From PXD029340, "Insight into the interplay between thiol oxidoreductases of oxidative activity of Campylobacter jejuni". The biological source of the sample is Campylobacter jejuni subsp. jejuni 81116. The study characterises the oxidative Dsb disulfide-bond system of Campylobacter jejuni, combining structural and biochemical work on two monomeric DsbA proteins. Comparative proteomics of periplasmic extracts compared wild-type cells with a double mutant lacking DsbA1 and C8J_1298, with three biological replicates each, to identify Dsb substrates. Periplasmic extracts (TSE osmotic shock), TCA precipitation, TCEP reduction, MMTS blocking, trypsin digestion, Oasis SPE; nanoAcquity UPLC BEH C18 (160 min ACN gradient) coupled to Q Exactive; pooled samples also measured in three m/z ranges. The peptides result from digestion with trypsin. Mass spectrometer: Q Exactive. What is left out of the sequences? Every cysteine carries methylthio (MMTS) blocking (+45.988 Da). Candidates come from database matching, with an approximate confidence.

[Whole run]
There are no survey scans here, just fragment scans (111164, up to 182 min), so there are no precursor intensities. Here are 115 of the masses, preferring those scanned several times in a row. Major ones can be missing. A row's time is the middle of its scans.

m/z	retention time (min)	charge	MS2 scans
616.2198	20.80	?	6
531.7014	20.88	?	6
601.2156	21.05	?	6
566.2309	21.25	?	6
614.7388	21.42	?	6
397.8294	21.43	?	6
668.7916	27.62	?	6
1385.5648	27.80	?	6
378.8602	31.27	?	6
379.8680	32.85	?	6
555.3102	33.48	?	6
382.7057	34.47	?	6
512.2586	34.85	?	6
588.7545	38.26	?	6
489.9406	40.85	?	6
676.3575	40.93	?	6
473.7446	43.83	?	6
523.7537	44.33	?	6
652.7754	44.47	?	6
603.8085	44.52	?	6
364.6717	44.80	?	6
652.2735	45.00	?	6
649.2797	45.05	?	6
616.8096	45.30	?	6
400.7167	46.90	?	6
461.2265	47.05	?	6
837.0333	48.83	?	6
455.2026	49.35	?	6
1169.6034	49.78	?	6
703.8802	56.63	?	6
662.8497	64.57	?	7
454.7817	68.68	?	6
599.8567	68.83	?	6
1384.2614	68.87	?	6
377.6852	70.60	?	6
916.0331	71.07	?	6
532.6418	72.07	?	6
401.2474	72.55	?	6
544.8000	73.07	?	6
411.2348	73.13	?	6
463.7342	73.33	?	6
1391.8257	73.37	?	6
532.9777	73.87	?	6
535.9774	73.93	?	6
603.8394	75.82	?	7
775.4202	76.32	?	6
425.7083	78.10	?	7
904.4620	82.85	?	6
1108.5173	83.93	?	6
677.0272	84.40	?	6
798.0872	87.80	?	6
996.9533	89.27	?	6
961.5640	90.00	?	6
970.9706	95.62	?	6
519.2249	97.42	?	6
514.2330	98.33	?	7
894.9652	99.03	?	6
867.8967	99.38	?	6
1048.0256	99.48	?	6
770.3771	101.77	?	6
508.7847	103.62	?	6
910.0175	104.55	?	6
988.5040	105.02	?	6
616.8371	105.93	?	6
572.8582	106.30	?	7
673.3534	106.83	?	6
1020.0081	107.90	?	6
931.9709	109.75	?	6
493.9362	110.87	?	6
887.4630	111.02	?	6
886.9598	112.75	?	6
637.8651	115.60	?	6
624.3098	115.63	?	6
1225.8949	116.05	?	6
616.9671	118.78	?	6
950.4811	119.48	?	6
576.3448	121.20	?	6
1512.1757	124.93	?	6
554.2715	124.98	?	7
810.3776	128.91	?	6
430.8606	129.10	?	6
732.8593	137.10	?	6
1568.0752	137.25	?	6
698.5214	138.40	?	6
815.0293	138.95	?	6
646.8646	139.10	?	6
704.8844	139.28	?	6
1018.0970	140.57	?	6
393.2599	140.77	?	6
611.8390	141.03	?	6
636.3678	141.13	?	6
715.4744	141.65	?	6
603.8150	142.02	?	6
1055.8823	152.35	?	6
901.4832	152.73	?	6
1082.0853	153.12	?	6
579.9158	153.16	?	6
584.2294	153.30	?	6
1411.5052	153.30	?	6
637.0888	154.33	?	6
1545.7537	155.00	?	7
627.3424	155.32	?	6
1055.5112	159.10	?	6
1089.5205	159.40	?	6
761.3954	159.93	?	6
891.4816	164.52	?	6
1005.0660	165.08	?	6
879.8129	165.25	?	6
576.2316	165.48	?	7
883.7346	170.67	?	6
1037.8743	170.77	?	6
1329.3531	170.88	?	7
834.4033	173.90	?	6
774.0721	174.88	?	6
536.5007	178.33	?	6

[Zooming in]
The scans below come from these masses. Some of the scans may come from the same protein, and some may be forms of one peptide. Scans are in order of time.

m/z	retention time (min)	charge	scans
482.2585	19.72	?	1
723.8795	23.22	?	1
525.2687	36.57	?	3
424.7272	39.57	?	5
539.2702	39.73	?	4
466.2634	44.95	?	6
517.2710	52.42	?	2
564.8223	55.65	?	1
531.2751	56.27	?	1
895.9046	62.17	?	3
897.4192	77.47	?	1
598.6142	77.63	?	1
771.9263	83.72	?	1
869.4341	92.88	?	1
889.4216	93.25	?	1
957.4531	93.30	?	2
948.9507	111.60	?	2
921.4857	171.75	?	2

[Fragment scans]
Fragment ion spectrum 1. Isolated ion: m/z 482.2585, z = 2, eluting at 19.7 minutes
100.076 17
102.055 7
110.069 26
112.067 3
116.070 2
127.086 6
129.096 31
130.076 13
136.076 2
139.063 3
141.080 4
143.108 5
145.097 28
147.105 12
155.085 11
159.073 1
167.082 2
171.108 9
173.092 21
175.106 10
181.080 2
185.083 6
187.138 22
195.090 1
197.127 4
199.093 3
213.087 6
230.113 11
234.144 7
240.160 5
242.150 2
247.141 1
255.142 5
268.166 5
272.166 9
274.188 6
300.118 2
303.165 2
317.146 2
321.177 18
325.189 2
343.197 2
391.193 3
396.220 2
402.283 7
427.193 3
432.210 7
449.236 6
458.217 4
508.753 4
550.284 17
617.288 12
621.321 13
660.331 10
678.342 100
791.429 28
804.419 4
Fragment matches: {"145.097": "a2", "173.092": "b2", "230.113": "int(TQ)", "234.144": "y2", "242.150": "int(IGA)", "268.166": "b3-H2O", "303.165": "y3-H2O", "317.146": "int(TQS)", "321.177": "y3", "325.189": "b4-H2O", "343.197": "b4", "396.220": "y8^2+", "432.210": "y4-NH3", "449.236": "y4", "550.284": "y5", "621.321": "y6", "660.331": "y7-H2O", "678.342": "y7", "791.429": "y8"}
Candidate peptides:
1. ATIGATQSSK	0.99
Protein: Flagellin A (flaA, P22251) (or a close relative)

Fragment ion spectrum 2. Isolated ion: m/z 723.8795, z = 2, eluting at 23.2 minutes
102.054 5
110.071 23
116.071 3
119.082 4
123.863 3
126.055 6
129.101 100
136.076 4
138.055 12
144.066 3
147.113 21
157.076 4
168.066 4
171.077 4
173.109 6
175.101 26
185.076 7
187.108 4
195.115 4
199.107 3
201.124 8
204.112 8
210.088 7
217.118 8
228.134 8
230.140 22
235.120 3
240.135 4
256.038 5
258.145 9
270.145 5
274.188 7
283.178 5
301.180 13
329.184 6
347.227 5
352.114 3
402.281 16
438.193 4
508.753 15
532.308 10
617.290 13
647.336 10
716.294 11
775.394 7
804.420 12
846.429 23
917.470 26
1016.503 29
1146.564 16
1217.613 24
Fragment matches: {"129.101": "y1-H2O", "147.113": "y1", "283.178": "b3-H2O", "329.184": "int(QSL)", "347.227": "y3", "532.308": "y5", "647.336": "y6", "775.394": "y7", "846.429": "y8", "917.470": "y9", "1146.564": "y11", "1217.613": "y12"}
Candidate peptides:
1. TKATQAAQDGQSLK	0.99
Protein: Flagellin A (flaA, P22251) (or a close relative)

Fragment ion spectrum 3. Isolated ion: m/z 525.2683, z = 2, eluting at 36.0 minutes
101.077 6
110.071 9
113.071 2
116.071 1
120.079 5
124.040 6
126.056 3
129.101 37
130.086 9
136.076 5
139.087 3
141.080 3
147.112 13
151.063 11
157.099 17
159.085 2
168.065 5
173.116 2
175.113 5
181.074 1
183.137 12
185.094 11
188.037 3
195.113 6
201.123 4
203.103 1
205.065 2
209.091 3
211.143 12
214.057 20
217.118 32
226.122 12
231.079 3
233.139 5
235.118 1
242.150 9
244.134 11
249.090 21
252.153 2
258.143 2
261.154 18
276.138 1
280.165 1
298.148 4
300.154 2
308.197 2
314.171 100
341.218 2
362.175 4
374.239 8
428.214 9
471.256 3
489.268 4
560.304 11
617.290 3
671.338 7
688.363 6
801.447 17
Fragment matches: {"129.101": "y1-H2O", "130.086": "y1-NH3", "147.112": "y1", "185.094": "b2-CH4SO", "231.079": "b2-H2O", "249.090": "b2", "261.154": "y2", "300.154": "int(ADI)", "362.175": "b3", "374.239": "y3", "428.214": "int(LQAD)", "471.256": "y4-H2O", "489.268": "y4", "560.304": "y5", "671.338": "y6-NH3", "688.363": "y6", "801.447": "y7"}
Candidate peptides:
1. TM(+15.99)LQADINK	0.99
Protein: Flagellin A (flaA, P22251)

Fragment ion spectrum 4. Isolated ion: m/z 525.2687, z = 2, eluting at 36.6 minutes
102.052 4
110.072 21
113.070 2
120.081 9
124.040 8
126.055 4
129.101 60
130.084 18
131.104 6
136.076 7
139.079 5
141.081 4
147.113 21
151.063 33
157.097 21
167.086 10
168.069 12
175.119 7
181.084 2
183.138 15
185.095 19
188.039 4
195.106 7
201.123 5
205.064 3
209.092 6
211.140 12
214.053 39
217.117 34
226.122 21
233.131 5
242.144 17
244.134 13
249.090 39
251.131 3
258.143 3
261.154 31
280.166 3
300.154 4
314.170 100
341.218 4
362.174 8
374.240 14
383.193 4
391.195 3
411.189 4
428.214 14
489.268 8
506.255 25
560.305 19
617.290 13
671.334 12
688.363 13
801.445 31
Same precursor as scan 3. The peaks in common include that scan's b3, y1, y2, y3, y4, y5, y6 and y7.
Fragment matches: {"129.101": "y1-H2O", "130.084": "y1-NH3", "147.113": "y1", "249.090": "b2", "261.154": "y2", "300.154": "int(ADI)", "362.174": "b3", "374.240": "y3", "428.214": "int(LQAD)", "489.268": "y4", "560.305": "y5", "671.334": "y6-NH3", "688.363": "y6", "801.445": "y7"}
Candidate peptides:
1. TM(+15.99)LQADINK	0.99
Protein: Flagellin A (flaA, P22251)

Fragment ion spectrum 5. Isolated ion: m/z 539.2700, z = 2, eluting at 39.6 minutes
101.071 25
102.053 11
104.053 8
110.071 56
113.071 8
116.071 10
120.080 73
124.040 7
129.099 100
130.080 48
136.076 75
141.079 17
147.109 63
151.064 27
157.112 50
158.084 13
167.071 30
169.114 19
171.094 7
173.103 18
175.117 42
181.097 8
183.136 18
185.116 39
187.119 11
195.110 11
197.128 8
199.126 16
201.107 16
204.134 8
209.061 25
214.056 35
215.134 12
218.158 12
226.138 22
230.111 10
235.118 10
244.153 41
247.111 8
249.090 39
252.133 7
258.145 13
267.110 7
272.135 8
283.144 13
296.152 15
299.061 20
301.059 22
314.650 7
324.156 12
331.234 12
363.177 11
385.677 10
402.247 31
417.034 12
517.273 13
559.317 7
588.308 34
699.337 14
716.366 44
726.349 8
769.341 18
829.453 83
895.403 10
Fragment matches: {"101.071": "immonium Q", "104.053": "immonium M", "175.117": "y1", "249.090": "b2", "272.135": "y2-NH3", "402.247": "y3", "517.273": "y4", "588.308": "y5", "699.337": "y6-NH3", "716.366": "y6", "829.453": "y7"}
Candidate peptides:
1. TM(+15.99)LQADINR	0.99
Protein: a variant or close relative of Flagellin A (flaA, P22251)

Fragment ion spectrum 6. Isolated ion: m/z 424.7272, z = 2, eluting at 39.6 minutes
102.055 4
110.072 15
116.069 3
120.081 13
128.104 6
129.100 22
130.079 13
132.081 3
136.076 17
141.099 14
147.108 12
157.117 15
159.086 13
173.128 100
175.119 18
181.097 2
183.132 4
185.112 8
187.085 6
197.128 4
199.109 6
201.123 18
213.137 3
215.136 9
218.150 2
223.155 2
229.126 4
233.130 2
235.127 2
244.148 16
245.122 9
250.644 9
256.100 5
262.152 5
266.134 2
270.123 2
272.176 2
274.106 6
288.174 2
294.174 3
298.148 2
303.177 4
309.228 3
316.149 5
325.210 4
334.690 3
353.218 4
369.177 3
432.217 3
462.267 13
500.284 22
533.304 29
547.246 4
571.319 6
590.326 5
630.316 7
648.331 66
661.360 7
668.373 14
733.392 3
Fragment matches: {"173.128": "a2", "175.119": "y1", "201.123": "b2", "245.122": "y2-NH3", "262.152": "y2", "316.149": "b3", "369.177": "b4-H2O", "462.267": "y4", "533.304": "y5", "630.316": "y6-H2O", "648.331": "y6"}
Candidate peptides:
1. SLDASLSR	0.95
Protein: Flagellin A (flaA, P22251)

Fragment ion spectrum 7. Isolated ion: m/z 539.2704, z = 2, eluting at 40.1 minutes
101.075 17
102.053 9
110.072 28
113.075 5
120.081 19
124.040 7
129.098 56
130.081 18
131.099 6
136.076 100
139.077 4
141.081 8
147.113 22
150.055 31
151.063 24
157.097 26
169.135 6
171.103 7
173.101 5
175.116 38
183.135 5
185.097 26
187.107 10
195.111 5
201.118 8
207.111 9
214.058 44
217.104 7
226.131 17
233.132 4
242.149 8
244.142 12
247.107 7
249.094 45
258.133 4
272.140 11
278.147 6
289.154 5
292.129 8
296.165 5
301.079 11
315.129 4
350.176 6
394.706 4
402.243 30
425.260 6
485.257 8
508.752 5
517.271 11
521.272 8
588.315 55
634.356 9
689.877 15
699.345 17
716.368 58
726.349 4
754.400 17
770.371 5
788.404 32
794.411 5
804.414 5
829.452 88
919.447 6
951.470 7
Same precursor as scan 5. Recurring here: that scan's b2, y1, y3, y4, y5, y6 and y7.
Fragment matches: {"175.116": "y1", "249.094": "b2", "272.140": "y2-NH3", "315.129": "int(QAD)", "350.176": "y6-NH3^2+", "402.243": "y3", "517.271": "y4", "588.315": "y5", "699.345": "y6-NH3", "716.368": "y6", "829.452": "y7"}
Candidate peptides:
1. TM(+15.99)LQADINR	0.99
Protein: a variant or close relative of Flagellin A (flaA, P22251)

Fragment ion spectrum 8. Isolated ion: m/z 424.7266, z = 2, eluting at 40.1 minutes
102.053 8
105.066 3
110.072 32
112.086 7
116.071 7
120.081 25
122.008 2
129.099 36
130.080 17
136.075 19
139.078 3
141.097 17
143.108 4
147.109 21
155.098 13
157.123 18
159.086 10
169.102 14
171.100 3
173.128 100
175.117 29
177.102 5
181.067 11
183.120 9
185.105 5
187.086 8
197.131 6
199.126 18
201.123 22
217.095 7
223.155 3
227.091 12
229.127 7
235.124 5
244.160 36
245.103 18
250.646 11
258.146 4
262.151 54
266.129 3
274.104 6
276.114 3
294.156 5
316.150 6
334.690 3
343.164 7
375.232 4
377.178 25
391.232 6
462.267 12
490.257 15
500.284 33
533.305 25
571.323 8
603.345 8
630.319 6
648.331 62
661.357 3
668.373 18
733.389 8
The same precursor as scan 6. Recurring here: that scan's b2, b3, y1, y2, y4, y5 and y6.
Fragment matches: {"112.086": "immonium R-NH3", "173.128": "a2", "175.117": "y1", "201.123": "b2", "262.151": "y2", "274.104": "int(DAS)", "316.150": "b3", "375.232": "y3", "462.267": "y4", "533.305": "y5", "630.319": "y6-H2O", "648.331": "y6"}
Candidate peptides:
1. SLDASLSR	0.99
Protein: Flagellin A (flaA, P22251)

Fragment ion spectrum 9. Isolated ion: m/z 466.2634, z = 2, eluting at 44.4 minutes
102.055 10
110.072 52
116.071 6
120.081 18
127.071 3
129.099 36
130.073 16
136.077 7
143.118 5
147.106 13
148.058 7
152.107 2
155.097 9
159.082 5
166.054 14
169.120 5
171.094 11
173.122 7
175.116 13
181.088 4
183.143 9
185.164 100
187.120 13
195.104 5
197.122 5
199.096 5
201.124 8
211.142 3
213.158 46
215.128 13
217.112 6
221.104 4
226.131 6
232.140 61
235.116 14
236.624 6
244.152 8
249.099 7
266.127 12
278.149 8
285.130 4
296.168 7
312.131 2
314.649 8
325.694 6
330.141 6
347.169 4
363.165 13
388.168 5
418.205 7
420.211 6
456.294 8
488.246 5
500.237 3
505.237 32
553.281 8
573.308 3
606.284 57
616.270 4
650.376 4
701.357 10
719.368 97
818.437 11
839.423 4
Fragment matches: {"185.164": "a2", "213.158": "b2", "232.140": "y2", "330.141": "y3-NH3", "347.169": "y3", "418.205": "y4", "505.237": "y5", "606.284": "y6", "701.357": "y7-H2O", "719.368": "y7", "818.437": "y8"}
Candidate peptides:
1. LVLTSADGR	0.99
Protein: Flagellin A (flaA, P22251) (or a close relative)

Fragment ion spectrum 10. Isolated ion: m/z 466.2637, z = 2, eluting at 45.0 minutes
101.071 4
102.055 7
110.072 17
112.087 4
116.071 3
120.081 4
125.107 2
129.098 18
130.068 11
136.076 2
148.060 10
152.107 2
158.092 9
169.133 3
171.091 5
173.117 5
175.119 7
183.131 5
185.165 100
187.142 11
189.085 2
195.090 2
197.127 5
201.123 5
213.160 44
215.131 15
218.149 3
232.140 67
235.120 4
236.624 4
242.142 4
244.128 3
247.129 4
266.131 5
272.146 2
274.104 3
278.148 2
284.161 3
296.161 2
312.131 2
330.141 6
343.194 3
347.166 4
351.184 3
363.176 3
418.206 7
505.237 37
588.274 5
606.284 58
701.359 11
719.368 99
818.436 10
The same precursor as scan 9. The peaks in common include that scan's b2, y2, y3, y4, y5, y6, y7 and y8.
Fragment matches: {"112.087": "immonium R-NH3", "158.092": "y1-NH3", "175.119": "y1", "185.165": "a2", "189.085": "int(TS)", "213.160": "b2", "232.140": "y2", "274.104": "int(SAD)", "330.141": "y3-NH3", "347.166": "y3", "351.184": "y7-H2O^2+", "418.206": "y4", "505.237": "y5", "588.274": "y6-H2O", "606.284": "y6", "701.359": "y7-H2O", "719.368": "y7", "818.436": "y8"}
Candidate peptides:
1. LVLTSADGR	0.99
Protein: Flagellin A (flaA, P22251) (or a close relative)

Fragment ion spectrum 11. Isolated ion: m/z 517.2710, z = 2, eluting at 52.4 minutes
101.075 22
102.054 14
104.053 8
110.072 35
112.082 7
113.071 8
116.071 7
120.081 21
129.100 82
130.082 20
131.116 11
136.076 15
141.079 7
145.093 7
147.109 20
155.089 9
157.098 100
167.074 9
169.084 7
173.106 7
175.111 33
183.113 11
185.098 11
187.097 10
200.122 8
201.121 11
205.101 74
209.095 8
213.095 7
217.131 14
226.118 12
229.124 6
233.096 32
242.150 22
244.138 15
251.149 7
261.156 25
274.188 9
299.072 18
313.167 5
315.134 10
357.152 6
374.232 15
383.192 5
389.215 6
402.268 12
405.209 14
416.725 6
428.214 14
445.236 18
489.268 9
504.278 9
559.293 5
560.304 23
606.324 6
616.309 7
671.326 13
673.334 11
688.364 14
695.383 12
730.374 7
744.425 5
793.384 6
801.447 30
Relative to scan 3, this peptide measures about 15.99 Da lighter. Recurring here: scan 3's y2, y4, y5, y6 and y7. Moved by the same mass: scan 3's b2 to 233.096.
Fragment matches: {"104.053": "immonium M", "205.101": "a2", "233.096": "b2", "261.156": "y2", "428.214": "int(LQAD)", "489.268": "y4", "560.304": "y5", "688.364": "y6", "801.447": "y7"}
Candidate peptides:
1. TMLQADINK	0.99
Protein: Flagellin A (flaA, P22251)

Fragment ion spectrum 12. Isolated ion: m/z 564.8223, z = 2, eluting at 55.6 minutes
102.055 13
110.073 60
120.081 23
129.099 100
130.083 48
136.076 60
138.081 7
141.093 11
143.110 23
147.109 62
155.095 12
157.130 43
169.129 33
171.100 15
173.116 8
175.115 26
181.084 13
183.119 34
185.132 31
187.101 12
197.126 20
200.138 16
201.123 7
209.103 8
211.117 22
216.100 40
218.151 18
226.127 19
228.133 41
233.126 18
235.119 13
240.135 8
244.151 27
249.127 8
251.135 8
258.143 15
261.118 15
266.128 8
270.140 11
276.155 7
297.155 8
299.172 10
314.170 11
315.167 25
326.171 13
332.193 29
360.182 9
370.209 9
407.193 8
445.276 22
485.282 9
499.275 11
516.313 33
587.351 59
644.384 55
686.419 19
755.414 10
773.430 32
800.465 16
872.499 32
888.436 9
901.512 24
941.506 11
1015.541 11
Fragment matches: {"200.138": "a2", "201.123": "y2-NH3", "218.151": "y2", "228.133": "b2", "299.172": "int(ALN)", "315.167": "y3-NH3", "332.193": "y3", "370.209": "int(AALN)", "445.276": "y4", "499.275": "y10-H2O^2+", "516.313": "y5", "587.351": "y6", "686.419": "y7", "800.465": "y8", "901.512": "y9", "1015.541": "y10"}
Candidate peptides:
1. INTNVAALNAK	0.99
Protein: Flagellin A (flaA, P22251)

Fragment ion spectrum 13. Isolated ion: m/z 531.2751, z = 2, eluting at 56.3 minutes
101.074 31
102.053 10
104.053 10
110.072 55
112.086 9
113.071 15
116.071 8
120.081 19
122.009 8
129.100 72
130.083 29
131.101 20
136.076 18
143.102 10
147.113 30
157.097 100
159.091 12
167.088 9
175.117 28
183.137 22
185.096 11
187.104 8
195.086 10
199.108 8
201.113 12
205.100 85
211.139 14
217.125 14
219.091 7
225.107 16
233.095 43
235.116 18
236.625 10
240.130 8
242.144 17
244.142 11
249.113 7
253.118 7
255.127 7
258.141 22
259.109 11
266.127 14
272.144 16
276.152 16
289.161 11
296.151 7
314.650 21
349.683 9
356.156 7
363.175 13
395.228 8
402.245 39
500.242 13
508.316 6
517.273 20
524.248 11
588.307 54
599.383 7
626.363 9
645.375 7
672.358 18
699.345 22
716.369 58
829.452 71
Compared with scan 5, the neutral mass is about 15.99 Da lighter. The peaks in common include that scan's y1, y3, y4, y5, y6 and y7. Moved by the same mass: scan 5's b2 to 233.095.
Fragment matches: {"104.053": "immonium M", "112.086": "immonium R-NH3", "175.117": "y1", "205.100": "a2", "233.095": "b2", "289.161": "y2", "349.683": "y6-H2O^2+", "402.245": "y3", "500.242": "y4-NH3", "517.273": "y4", "588.307": "y5", "699.345": "y6-NH3", "716.369": "y6", "829.452": "y7"}
Candidate peptides:
1. TMLQADINR	0.99
Protein: a variant or close relative of Flagellin A (flaA, P22251)

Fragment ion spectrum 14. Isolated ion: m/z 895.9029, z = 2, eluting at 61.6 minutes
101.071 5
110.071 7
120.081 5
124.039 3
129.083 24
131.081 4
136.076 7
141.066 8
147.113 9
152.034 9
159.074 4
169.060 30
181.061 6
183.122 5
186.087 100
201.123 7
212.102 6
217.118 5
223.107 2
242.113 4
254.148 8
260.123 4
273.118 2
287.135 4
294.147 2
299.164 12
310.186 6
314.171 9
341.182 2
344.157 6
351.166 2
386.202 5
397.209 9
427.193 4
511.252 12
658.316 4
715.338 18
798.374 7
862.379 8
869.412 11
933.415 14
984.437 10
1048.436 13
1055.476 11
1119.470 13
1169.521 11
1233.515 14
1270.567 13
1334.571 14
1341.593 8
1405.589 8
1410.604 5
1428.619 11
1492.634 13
Fragment matches: {"101.071": "immonium Q", "120.081": "immonium F", "136.076": "immonium Y", "147.113": "y1", "169.060": "b2-NH3", "186.087": "b2", "201.123": "int(IS)", "242.113": "int(SAT-H2O)", "260.123": "int(SAT)", "287.135": "int(ATN)", "386.202": "b4", "397.209": "y3", "511.252": "y4", "658.316": "y5", "715.338": "y6", "798.374": "y7-CH4SO", "862.379": "y7", "869.412": "y8-CH4SO", "933.415": "y8", "984.437": "y9-CH4SO", "1048.436": "y9", "1055.476": "y10-CH4SO", "1119.470": "y10", "1169.521": "y11-CH4SO", "1233.515": "y11", "1270.567": "y12-CH4SO", "1334.571": "y12", "1405.589": "y13", "1492.634": "y14"}
Candidate peptides:
1. GQISATNADAM(+15.99)GFNSYK	0.99
Protein: Flagellin A (flaA, P22251) (or a close relative)

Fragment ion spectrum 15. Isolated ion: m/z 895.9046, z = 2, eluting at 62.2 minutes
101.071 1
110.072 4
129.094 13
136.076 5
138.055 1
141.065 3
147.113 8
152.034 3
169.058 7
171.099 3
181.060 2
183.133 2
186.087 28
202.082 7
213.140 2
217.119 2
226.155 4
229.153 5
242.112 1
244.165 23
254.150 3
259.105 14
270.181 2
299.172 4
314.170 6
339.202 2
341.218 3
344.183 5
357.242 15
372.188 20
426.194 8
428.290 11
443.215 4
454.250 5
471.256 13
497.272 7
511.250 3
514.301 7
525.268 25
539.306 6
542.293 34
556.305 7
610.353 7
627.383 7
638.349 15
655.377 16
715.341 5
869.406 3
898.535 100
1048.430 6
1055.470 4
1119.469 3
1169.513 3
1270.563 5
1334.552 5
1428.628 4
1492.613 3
Same precursor as scan 14. Shared peaks include scan 14's b2, y1, y4, y6, y9, y10, y12 and y14.
Fragment matches: {"101.071": "immonium Q", "136.076": "immonium Y", "147.113": "y1", "169.058": "b2-NH3", "186.087": "b2", "299.172": "b3", "511.250": "y4", "715.341": "y6", "1048.430": "y9", "1119.469": "y10", "1169.513": "y11-CH4SO", "1270.563": "y12-CH4SO", "1334.552": "y12", "1428.628": "y14-CH4SO", "1492.613": "y14"}
Candidate peptides:
1. GQISATNADAM(+15.99)GFNSYK	0.99
Protein: Flagellin A (flaA, P22251) (or a close relative)

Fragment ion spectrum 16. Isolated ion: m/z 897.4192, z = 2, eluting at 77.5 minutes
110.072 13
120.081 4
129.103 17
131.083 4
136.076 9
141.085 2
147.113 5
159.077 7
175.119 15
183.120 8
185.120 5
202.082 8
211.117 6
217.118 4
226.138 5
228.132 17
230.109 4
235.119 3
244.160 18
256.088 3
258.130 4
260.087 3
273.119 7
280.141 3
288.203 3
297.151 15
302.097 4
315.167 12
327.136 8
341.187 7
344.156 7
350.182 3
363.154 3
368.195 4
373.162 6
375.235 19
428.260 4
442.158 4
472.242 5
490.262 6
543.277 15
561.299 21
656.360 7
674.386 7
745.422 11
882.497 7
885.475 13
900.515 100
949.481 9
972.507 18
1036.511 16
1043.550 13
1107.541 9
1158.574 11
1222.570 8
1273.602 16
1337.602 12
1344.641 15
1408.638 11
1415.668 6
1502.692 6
Fragment matches: {"175.119": "y1", "228.132": "b2", "273.119": "int(NSA)", "288.203": "y2", "297.151": "b3-H2O", "302.097": "int(ADD)", "315.167": "b3", "344.156": "int(NSAA)", "368.195": "b4-H2O", "375.235": "y3", "490.262": "y4", "561.299": "y5", "674.386": "y6", "745.422": "y7", "885.475": "y9-CH4SO", "949.481": "y9", "972.507": "y10-CH4SO", "1036.511": "y10", "1043.550": "y11-CH4SO", "1107.541": "y11", "1158.574": "y12-CH4SO", "1222.570": "y12", "1273.602": "y13-CH4SO", "1337.602": "y13", "1344.641": "y14-CH4SO", "1408.638": "y14", "1415.668": "y15-CH4SO"}
Candidate peptides:
1. INSAADDASGM(+15.99)AIADSLR	0.99
Protein: Flagellin A (flaA, P22251) (or a close relative)

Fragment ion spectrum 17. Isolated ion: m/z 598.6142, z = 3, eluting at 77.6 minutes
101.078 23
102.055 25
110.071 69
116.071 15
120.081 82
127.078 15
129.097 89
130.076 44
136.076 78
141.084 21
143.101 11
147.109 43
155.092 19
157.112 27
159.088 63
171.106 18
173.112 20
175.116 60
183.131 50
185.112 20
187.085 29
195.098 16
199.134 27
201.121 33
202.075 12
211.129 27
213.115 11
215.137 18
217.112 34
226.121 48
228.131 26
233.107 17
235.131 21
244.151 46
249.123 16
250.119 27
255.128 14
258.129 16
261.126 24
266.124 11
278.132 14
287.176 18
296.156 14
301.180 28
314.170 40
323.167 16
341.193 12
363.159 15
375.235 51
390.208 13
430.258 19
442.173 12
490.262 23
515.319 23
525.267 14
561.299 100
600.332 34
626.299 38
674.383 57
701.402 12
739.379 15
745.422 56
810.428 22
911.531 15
The same neutral mass as scan 16, in a different charge state and at about the same time. The peaks in common include that scan's y1, y3, y4, y5, y6 and y7.
Fragment matches: {"175.116": "y1", "375.235": "y3", "490.262": "y4", "561.299": "y5", "674.383": "y6", "745.422": "y7"}
Candidate peptides:
1. INSAADDASGM(+15.99)AIADSLR	0.90
Protein: Flagellin A (flaA, P22251) (or a close relative)

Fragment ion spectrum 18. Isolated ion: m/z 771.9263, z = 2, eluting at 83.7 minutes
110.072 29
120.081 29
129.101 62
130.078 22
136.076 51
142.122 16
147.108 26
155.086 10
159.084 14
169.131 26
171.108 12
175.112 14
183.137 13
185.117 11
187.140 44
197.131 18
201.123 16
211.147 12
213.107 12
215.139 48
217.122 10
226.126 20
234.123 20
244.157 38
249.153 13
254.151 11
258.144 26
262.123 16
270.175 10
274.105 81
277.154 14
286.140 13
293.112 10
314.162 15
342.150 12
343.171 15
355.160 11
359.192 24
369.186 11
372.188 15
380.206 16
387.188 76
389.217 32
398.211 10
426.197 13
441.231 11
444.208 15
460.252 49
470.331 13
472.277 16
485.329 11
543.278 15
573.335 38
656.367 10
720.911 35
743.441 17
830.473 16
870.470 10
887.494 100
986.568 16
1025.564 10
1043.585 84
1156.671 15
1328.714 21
Fragment matches: {"129.101": "y1-H2O", "197.131": "b2-H2O", "215.139": "b2", "254.151": "b3-H2O", "258.144": "y2-NH3", "274.105": "int(TGD)", "286.140": "int(GDI)", "359.192": "a4", "372.188": "y3-NH3", "387.188": "b4", "389.217": "y3", "460.252": "y4", "573.335": "y5", "656.367": "b7", "743.441": "y7", "830.473": "y8", "870.470": "y9-NH3", "887.494": "y9", "986.568": "y10", "1043.585": "y11", "1156.671": "y12", "1328.714": "y14"}
Candidate peptides:
1. ITGDIGVGSGILANQK	0.99
Protein: Flagellin A (flaA, P22251) (or a close relative)

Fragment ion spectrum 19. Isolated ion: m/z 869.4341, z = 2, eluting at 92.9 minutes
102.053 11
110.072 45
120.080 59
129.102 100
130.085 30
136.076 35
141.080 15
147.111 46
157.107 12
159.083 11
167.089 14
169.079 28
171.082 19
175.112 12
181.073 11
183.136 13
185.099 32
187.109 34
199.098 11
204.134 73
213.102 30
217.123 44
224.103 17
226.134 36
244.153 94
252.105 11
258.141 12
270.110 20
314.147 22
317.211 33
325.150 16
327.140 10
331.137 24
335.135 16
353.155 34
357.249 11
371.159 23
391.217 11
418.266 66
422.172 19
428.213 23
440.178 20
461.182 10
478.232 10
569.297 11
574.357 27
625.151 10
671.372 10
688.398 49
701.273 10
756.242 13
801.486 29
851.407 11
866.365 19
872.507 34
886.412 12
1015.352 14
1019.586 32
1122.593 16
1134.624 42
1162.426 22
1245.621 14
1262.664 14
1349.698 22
Fragment matches: {"120.080": "immonium F", "129.102": "y1-H2O", "130.085": "y1-NH3", "147.111": "y1", "187.109": "y2-NH3", "204.134": "y2", "270.110": "b3-H2O", "371.159": "b4-H2O", "418.266": "y4", "574.357": "y6", "671.372": "y7-NH3", "688.398": "y7", "701.273": "b7-H2O", "801.486": "y8", "866.365": "b8", "872.507": "y9", "1019.586": "y10", "1134.624": "y11", "1262.664": "y12", "1349.698": "y13"}
Candidate peptides:
1. EGTTSQDFAINGVTIGK	0.99
Protein: Flagellin A (flaA, P22251)

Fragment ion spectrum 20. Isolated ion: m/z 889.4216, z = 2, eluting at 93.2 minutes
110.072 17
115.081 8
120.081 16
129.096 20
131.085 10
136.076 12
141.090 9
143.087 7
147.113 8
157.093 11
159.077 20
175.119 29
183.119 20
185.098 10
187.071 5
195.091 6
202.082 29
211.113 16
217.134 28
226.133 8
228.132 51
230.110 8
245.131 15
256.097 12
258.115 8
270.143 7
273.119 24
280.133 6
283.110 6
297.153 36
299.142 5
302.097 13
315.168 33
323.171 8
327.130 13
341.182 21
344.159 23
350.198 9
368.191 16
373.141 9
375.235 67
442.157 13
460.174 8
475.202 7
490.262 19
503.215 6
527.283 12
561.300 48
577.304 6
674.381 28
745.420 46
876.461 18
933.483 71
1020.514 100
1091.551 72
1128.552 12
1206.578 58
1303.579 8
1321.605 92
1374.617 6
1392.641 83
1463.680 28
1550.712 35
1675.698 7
Against scan 17, the neutral mass is about 15.99 Da lighter. Shared peaks include that scan's y1, y3, y4, y5, y6 and y7.
Fragment matches: {"159.077": "int(SA)", "175.119": "y1", "187.071": "int(AD)", "202.082": "int(NS)", "228.132": "b2", "273.119": "int(NSA)", "297.153": "b3-H2O", "302.097": "int(ADD)", "315.168": "b3", "344.159": "int(NSAA)", "368.191": "b4-H2O", "375.235": "y3", "490.262": "y4", "561.300": "y5", "674.381": "y6", "745.420": "y7", "876.461": "y8", "933.483": "y9", "1020.514": "y10", "1091.551": "y11", "1206.578": "y12", "1321.605": "y13", "1392.641": "y14", "1463.680": "y15", "1550.712": "y16"}
Candidate peptides:
1. INSAADDASGMAIADSLR	0.99
Protein: Flagellin A (flaA, P22251) (or a close relative)

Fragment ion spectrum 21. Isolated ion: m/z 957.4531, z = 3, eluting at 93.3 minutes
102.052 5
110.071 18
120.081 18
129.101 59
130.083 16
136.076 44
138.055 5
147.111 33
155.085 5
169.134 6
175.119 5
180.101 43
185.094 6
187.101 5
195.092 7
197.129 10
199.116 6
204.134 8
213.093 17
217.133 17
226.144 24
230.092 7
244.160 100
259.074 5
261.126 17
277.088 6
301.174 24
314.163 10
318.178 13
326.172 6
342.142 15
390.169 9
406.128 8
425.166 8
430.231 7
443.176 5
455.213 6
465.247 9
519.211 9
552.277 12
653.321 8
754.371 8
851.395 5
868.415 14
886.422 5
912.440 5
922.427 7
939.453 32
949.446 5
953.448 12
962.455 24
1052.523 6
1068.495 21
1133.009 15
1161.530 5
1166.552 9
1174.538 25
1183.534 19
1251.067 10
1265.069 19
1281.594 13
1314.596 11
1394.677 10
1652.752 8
Fragment matches: {"120.081": "immonium F", "129.101": "y1-H2O", "147.111": "y1", "197.129": "b2-CH4SO", "204.134": "y2", "261.126": "b2", "318.178": "y3", "390.169": "int(LM(+15.99)E)", "406.128": "int(M(+15.99)EE)", "465.247": "y4", "519.211": "int(LM(+15.99)EE)", "552.277": "y5", "653.321": "y6", "754.371": "y7", "851.395": "y8-NH3", "868.415": "y8", "922.427": "y9-NH3", "939.453": "y9", "1052.523": "y10", "1281.594": "y12", "1394.677": "y13", "1652.752": "y15"}
Candidate peptides:
1. M(+15.99)LQADINRLM(+15.99)EELDNIANTTSFNGK	0.90
Protein: a variant or close relative of Flagellin A (flaA, P22251)

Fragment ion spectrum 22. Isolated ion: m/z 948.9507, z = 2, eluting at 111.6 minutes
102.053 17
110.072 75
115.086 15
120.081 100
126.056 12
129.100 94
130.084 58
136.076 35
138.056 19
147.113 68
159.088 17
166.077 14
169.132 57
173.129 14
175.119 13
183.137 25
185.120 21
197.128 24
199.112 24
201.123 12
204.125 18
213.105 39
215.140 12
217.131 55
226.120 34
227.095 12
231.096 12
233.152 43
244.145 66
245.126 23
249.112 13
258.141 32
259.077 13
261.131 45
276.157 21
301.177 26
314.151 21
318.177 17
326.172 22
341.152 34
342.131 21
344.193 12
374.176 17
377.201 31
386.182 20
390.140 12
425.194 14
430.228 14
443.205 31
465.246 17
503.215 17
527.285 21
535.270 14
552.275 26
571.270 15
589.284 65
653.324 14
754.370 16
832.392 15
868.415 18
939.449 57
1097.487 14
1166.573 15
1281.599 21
Relative to scan 21, the neutral mass is about 973.45 Da lighter. Recurring here: that scan's y3, y4, y5, y6, y7, y8, y9 and y12.
Fragment matches: {"120.081": "immonium F", "130.084": "y1-NH3", "147.113": "y1", "318.177": "y3", "374.176": "b3", "465.246": "y4", "503.215": "b4", "552.275": "y5", "653.324": "y6", "754.370": "y7", "868.415": "y8", "939.449": "y9", "1166.573": "y11", "1281.599": "y12"}
Candidate peptides:
1. LMEELDNIANTTSFNGK	0.99
Protein: Flagellin A (flaA, P22251) (or a close relative)

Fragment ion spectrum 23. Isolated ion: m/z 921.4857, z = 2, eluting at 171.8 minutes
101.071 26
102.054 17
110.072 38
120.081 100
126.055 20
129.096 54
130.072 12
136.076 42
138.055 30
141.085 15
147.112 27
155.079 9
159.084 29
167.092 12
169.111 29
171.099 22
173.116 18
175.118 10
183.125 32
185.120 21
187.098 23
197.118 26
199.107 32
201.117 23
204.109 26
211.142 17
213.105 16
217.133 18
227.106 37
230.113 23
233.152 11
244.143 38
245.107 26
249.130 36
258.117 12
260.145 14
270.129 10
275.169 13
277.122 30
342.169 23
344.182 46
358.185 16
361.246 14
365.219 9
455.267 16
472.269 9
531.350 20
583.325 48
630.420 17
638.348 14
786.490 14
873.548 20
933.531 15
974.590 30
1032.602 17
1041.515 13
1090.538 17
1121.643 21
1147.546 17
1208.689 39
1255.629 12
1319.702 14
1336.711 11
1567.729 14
Fragment matches: {"101.071": "immonium Q", "102.054": "immonium E", "120.081": "immonium F", "147.112": "y1", "230.113": "int(TGA)", "277.122": "b2", "361.246": "y3", "531.350": "y5", "630.420": "y6", "873.548": "y9", "974.590": "y10", "1121.643": "y11", "1208.689": "y12"}
Candidate peptides:
1. FETGAQSFTSGVVGLTIK	0.99
Protein: Flagellin A (flaA, P22251) (or a close relative)

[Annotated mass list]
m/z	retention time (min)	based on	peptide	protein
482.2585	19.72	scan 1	ATIGATQSSK	flaA (or a close relative)
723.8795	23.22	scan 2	TKATQAAQDGQSLK	flaA (or a close relative)
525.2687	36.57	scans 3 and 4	TM(+15.99)LQADINK	flaA
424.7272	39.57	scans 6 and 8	SLDASLSR	flaA
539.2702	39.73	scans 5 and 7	TM(+15.99)LQADINR	a variant or close relative of flaA
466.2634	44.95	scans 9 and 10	LVLTSADGR	flaA (or a close relative)
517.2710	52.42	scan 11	TMLQADINK	flaA
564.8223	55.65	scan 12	INTNVAALNAK	flaA
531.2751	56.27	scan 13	TMLQADINR	a variant or close relative of flaA
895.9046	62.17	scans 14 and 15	GQISATNADAM(+15.99)GFNSYK	flaA (or a close relative)
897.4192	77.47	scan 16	INSAADDASGM(+15.99)AIADSLR	flaA (or a close relative)
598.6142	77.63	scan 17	INSAADDASGM(+15.99)AIADSLR	flaA (or a close relative)
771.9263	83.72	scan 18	ITGDIGVGSGILANQK	flaA (or a close relative)
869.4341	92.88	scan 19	EGTTSQDFAINGVTIGK	flaA
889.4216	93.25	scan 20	INSAADDASGMAIADSLR	flaA (or a close relative)
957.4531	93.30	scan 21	M(+15.99)LQADINRLM(+15.99)EELDNIANTTSFNGK	a variant or close relative of flaA
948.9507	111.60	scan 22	LMEELDNIANTTSFNGK	flaA (or a close relative)
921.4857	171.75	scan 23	FETGAQSFTSGVVGLTIK	flaA (or a close relative)

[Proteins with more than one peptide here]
- Scans 1, 2, 3, 4, 5, 6, 7, 8, 9, 10, 11, 12, 13, 14, 15, 16, 17, 18, 19, 20, 21, 22 and 23: 14 peptides of Flagellin A (flaA, P22251) or of its close relatives.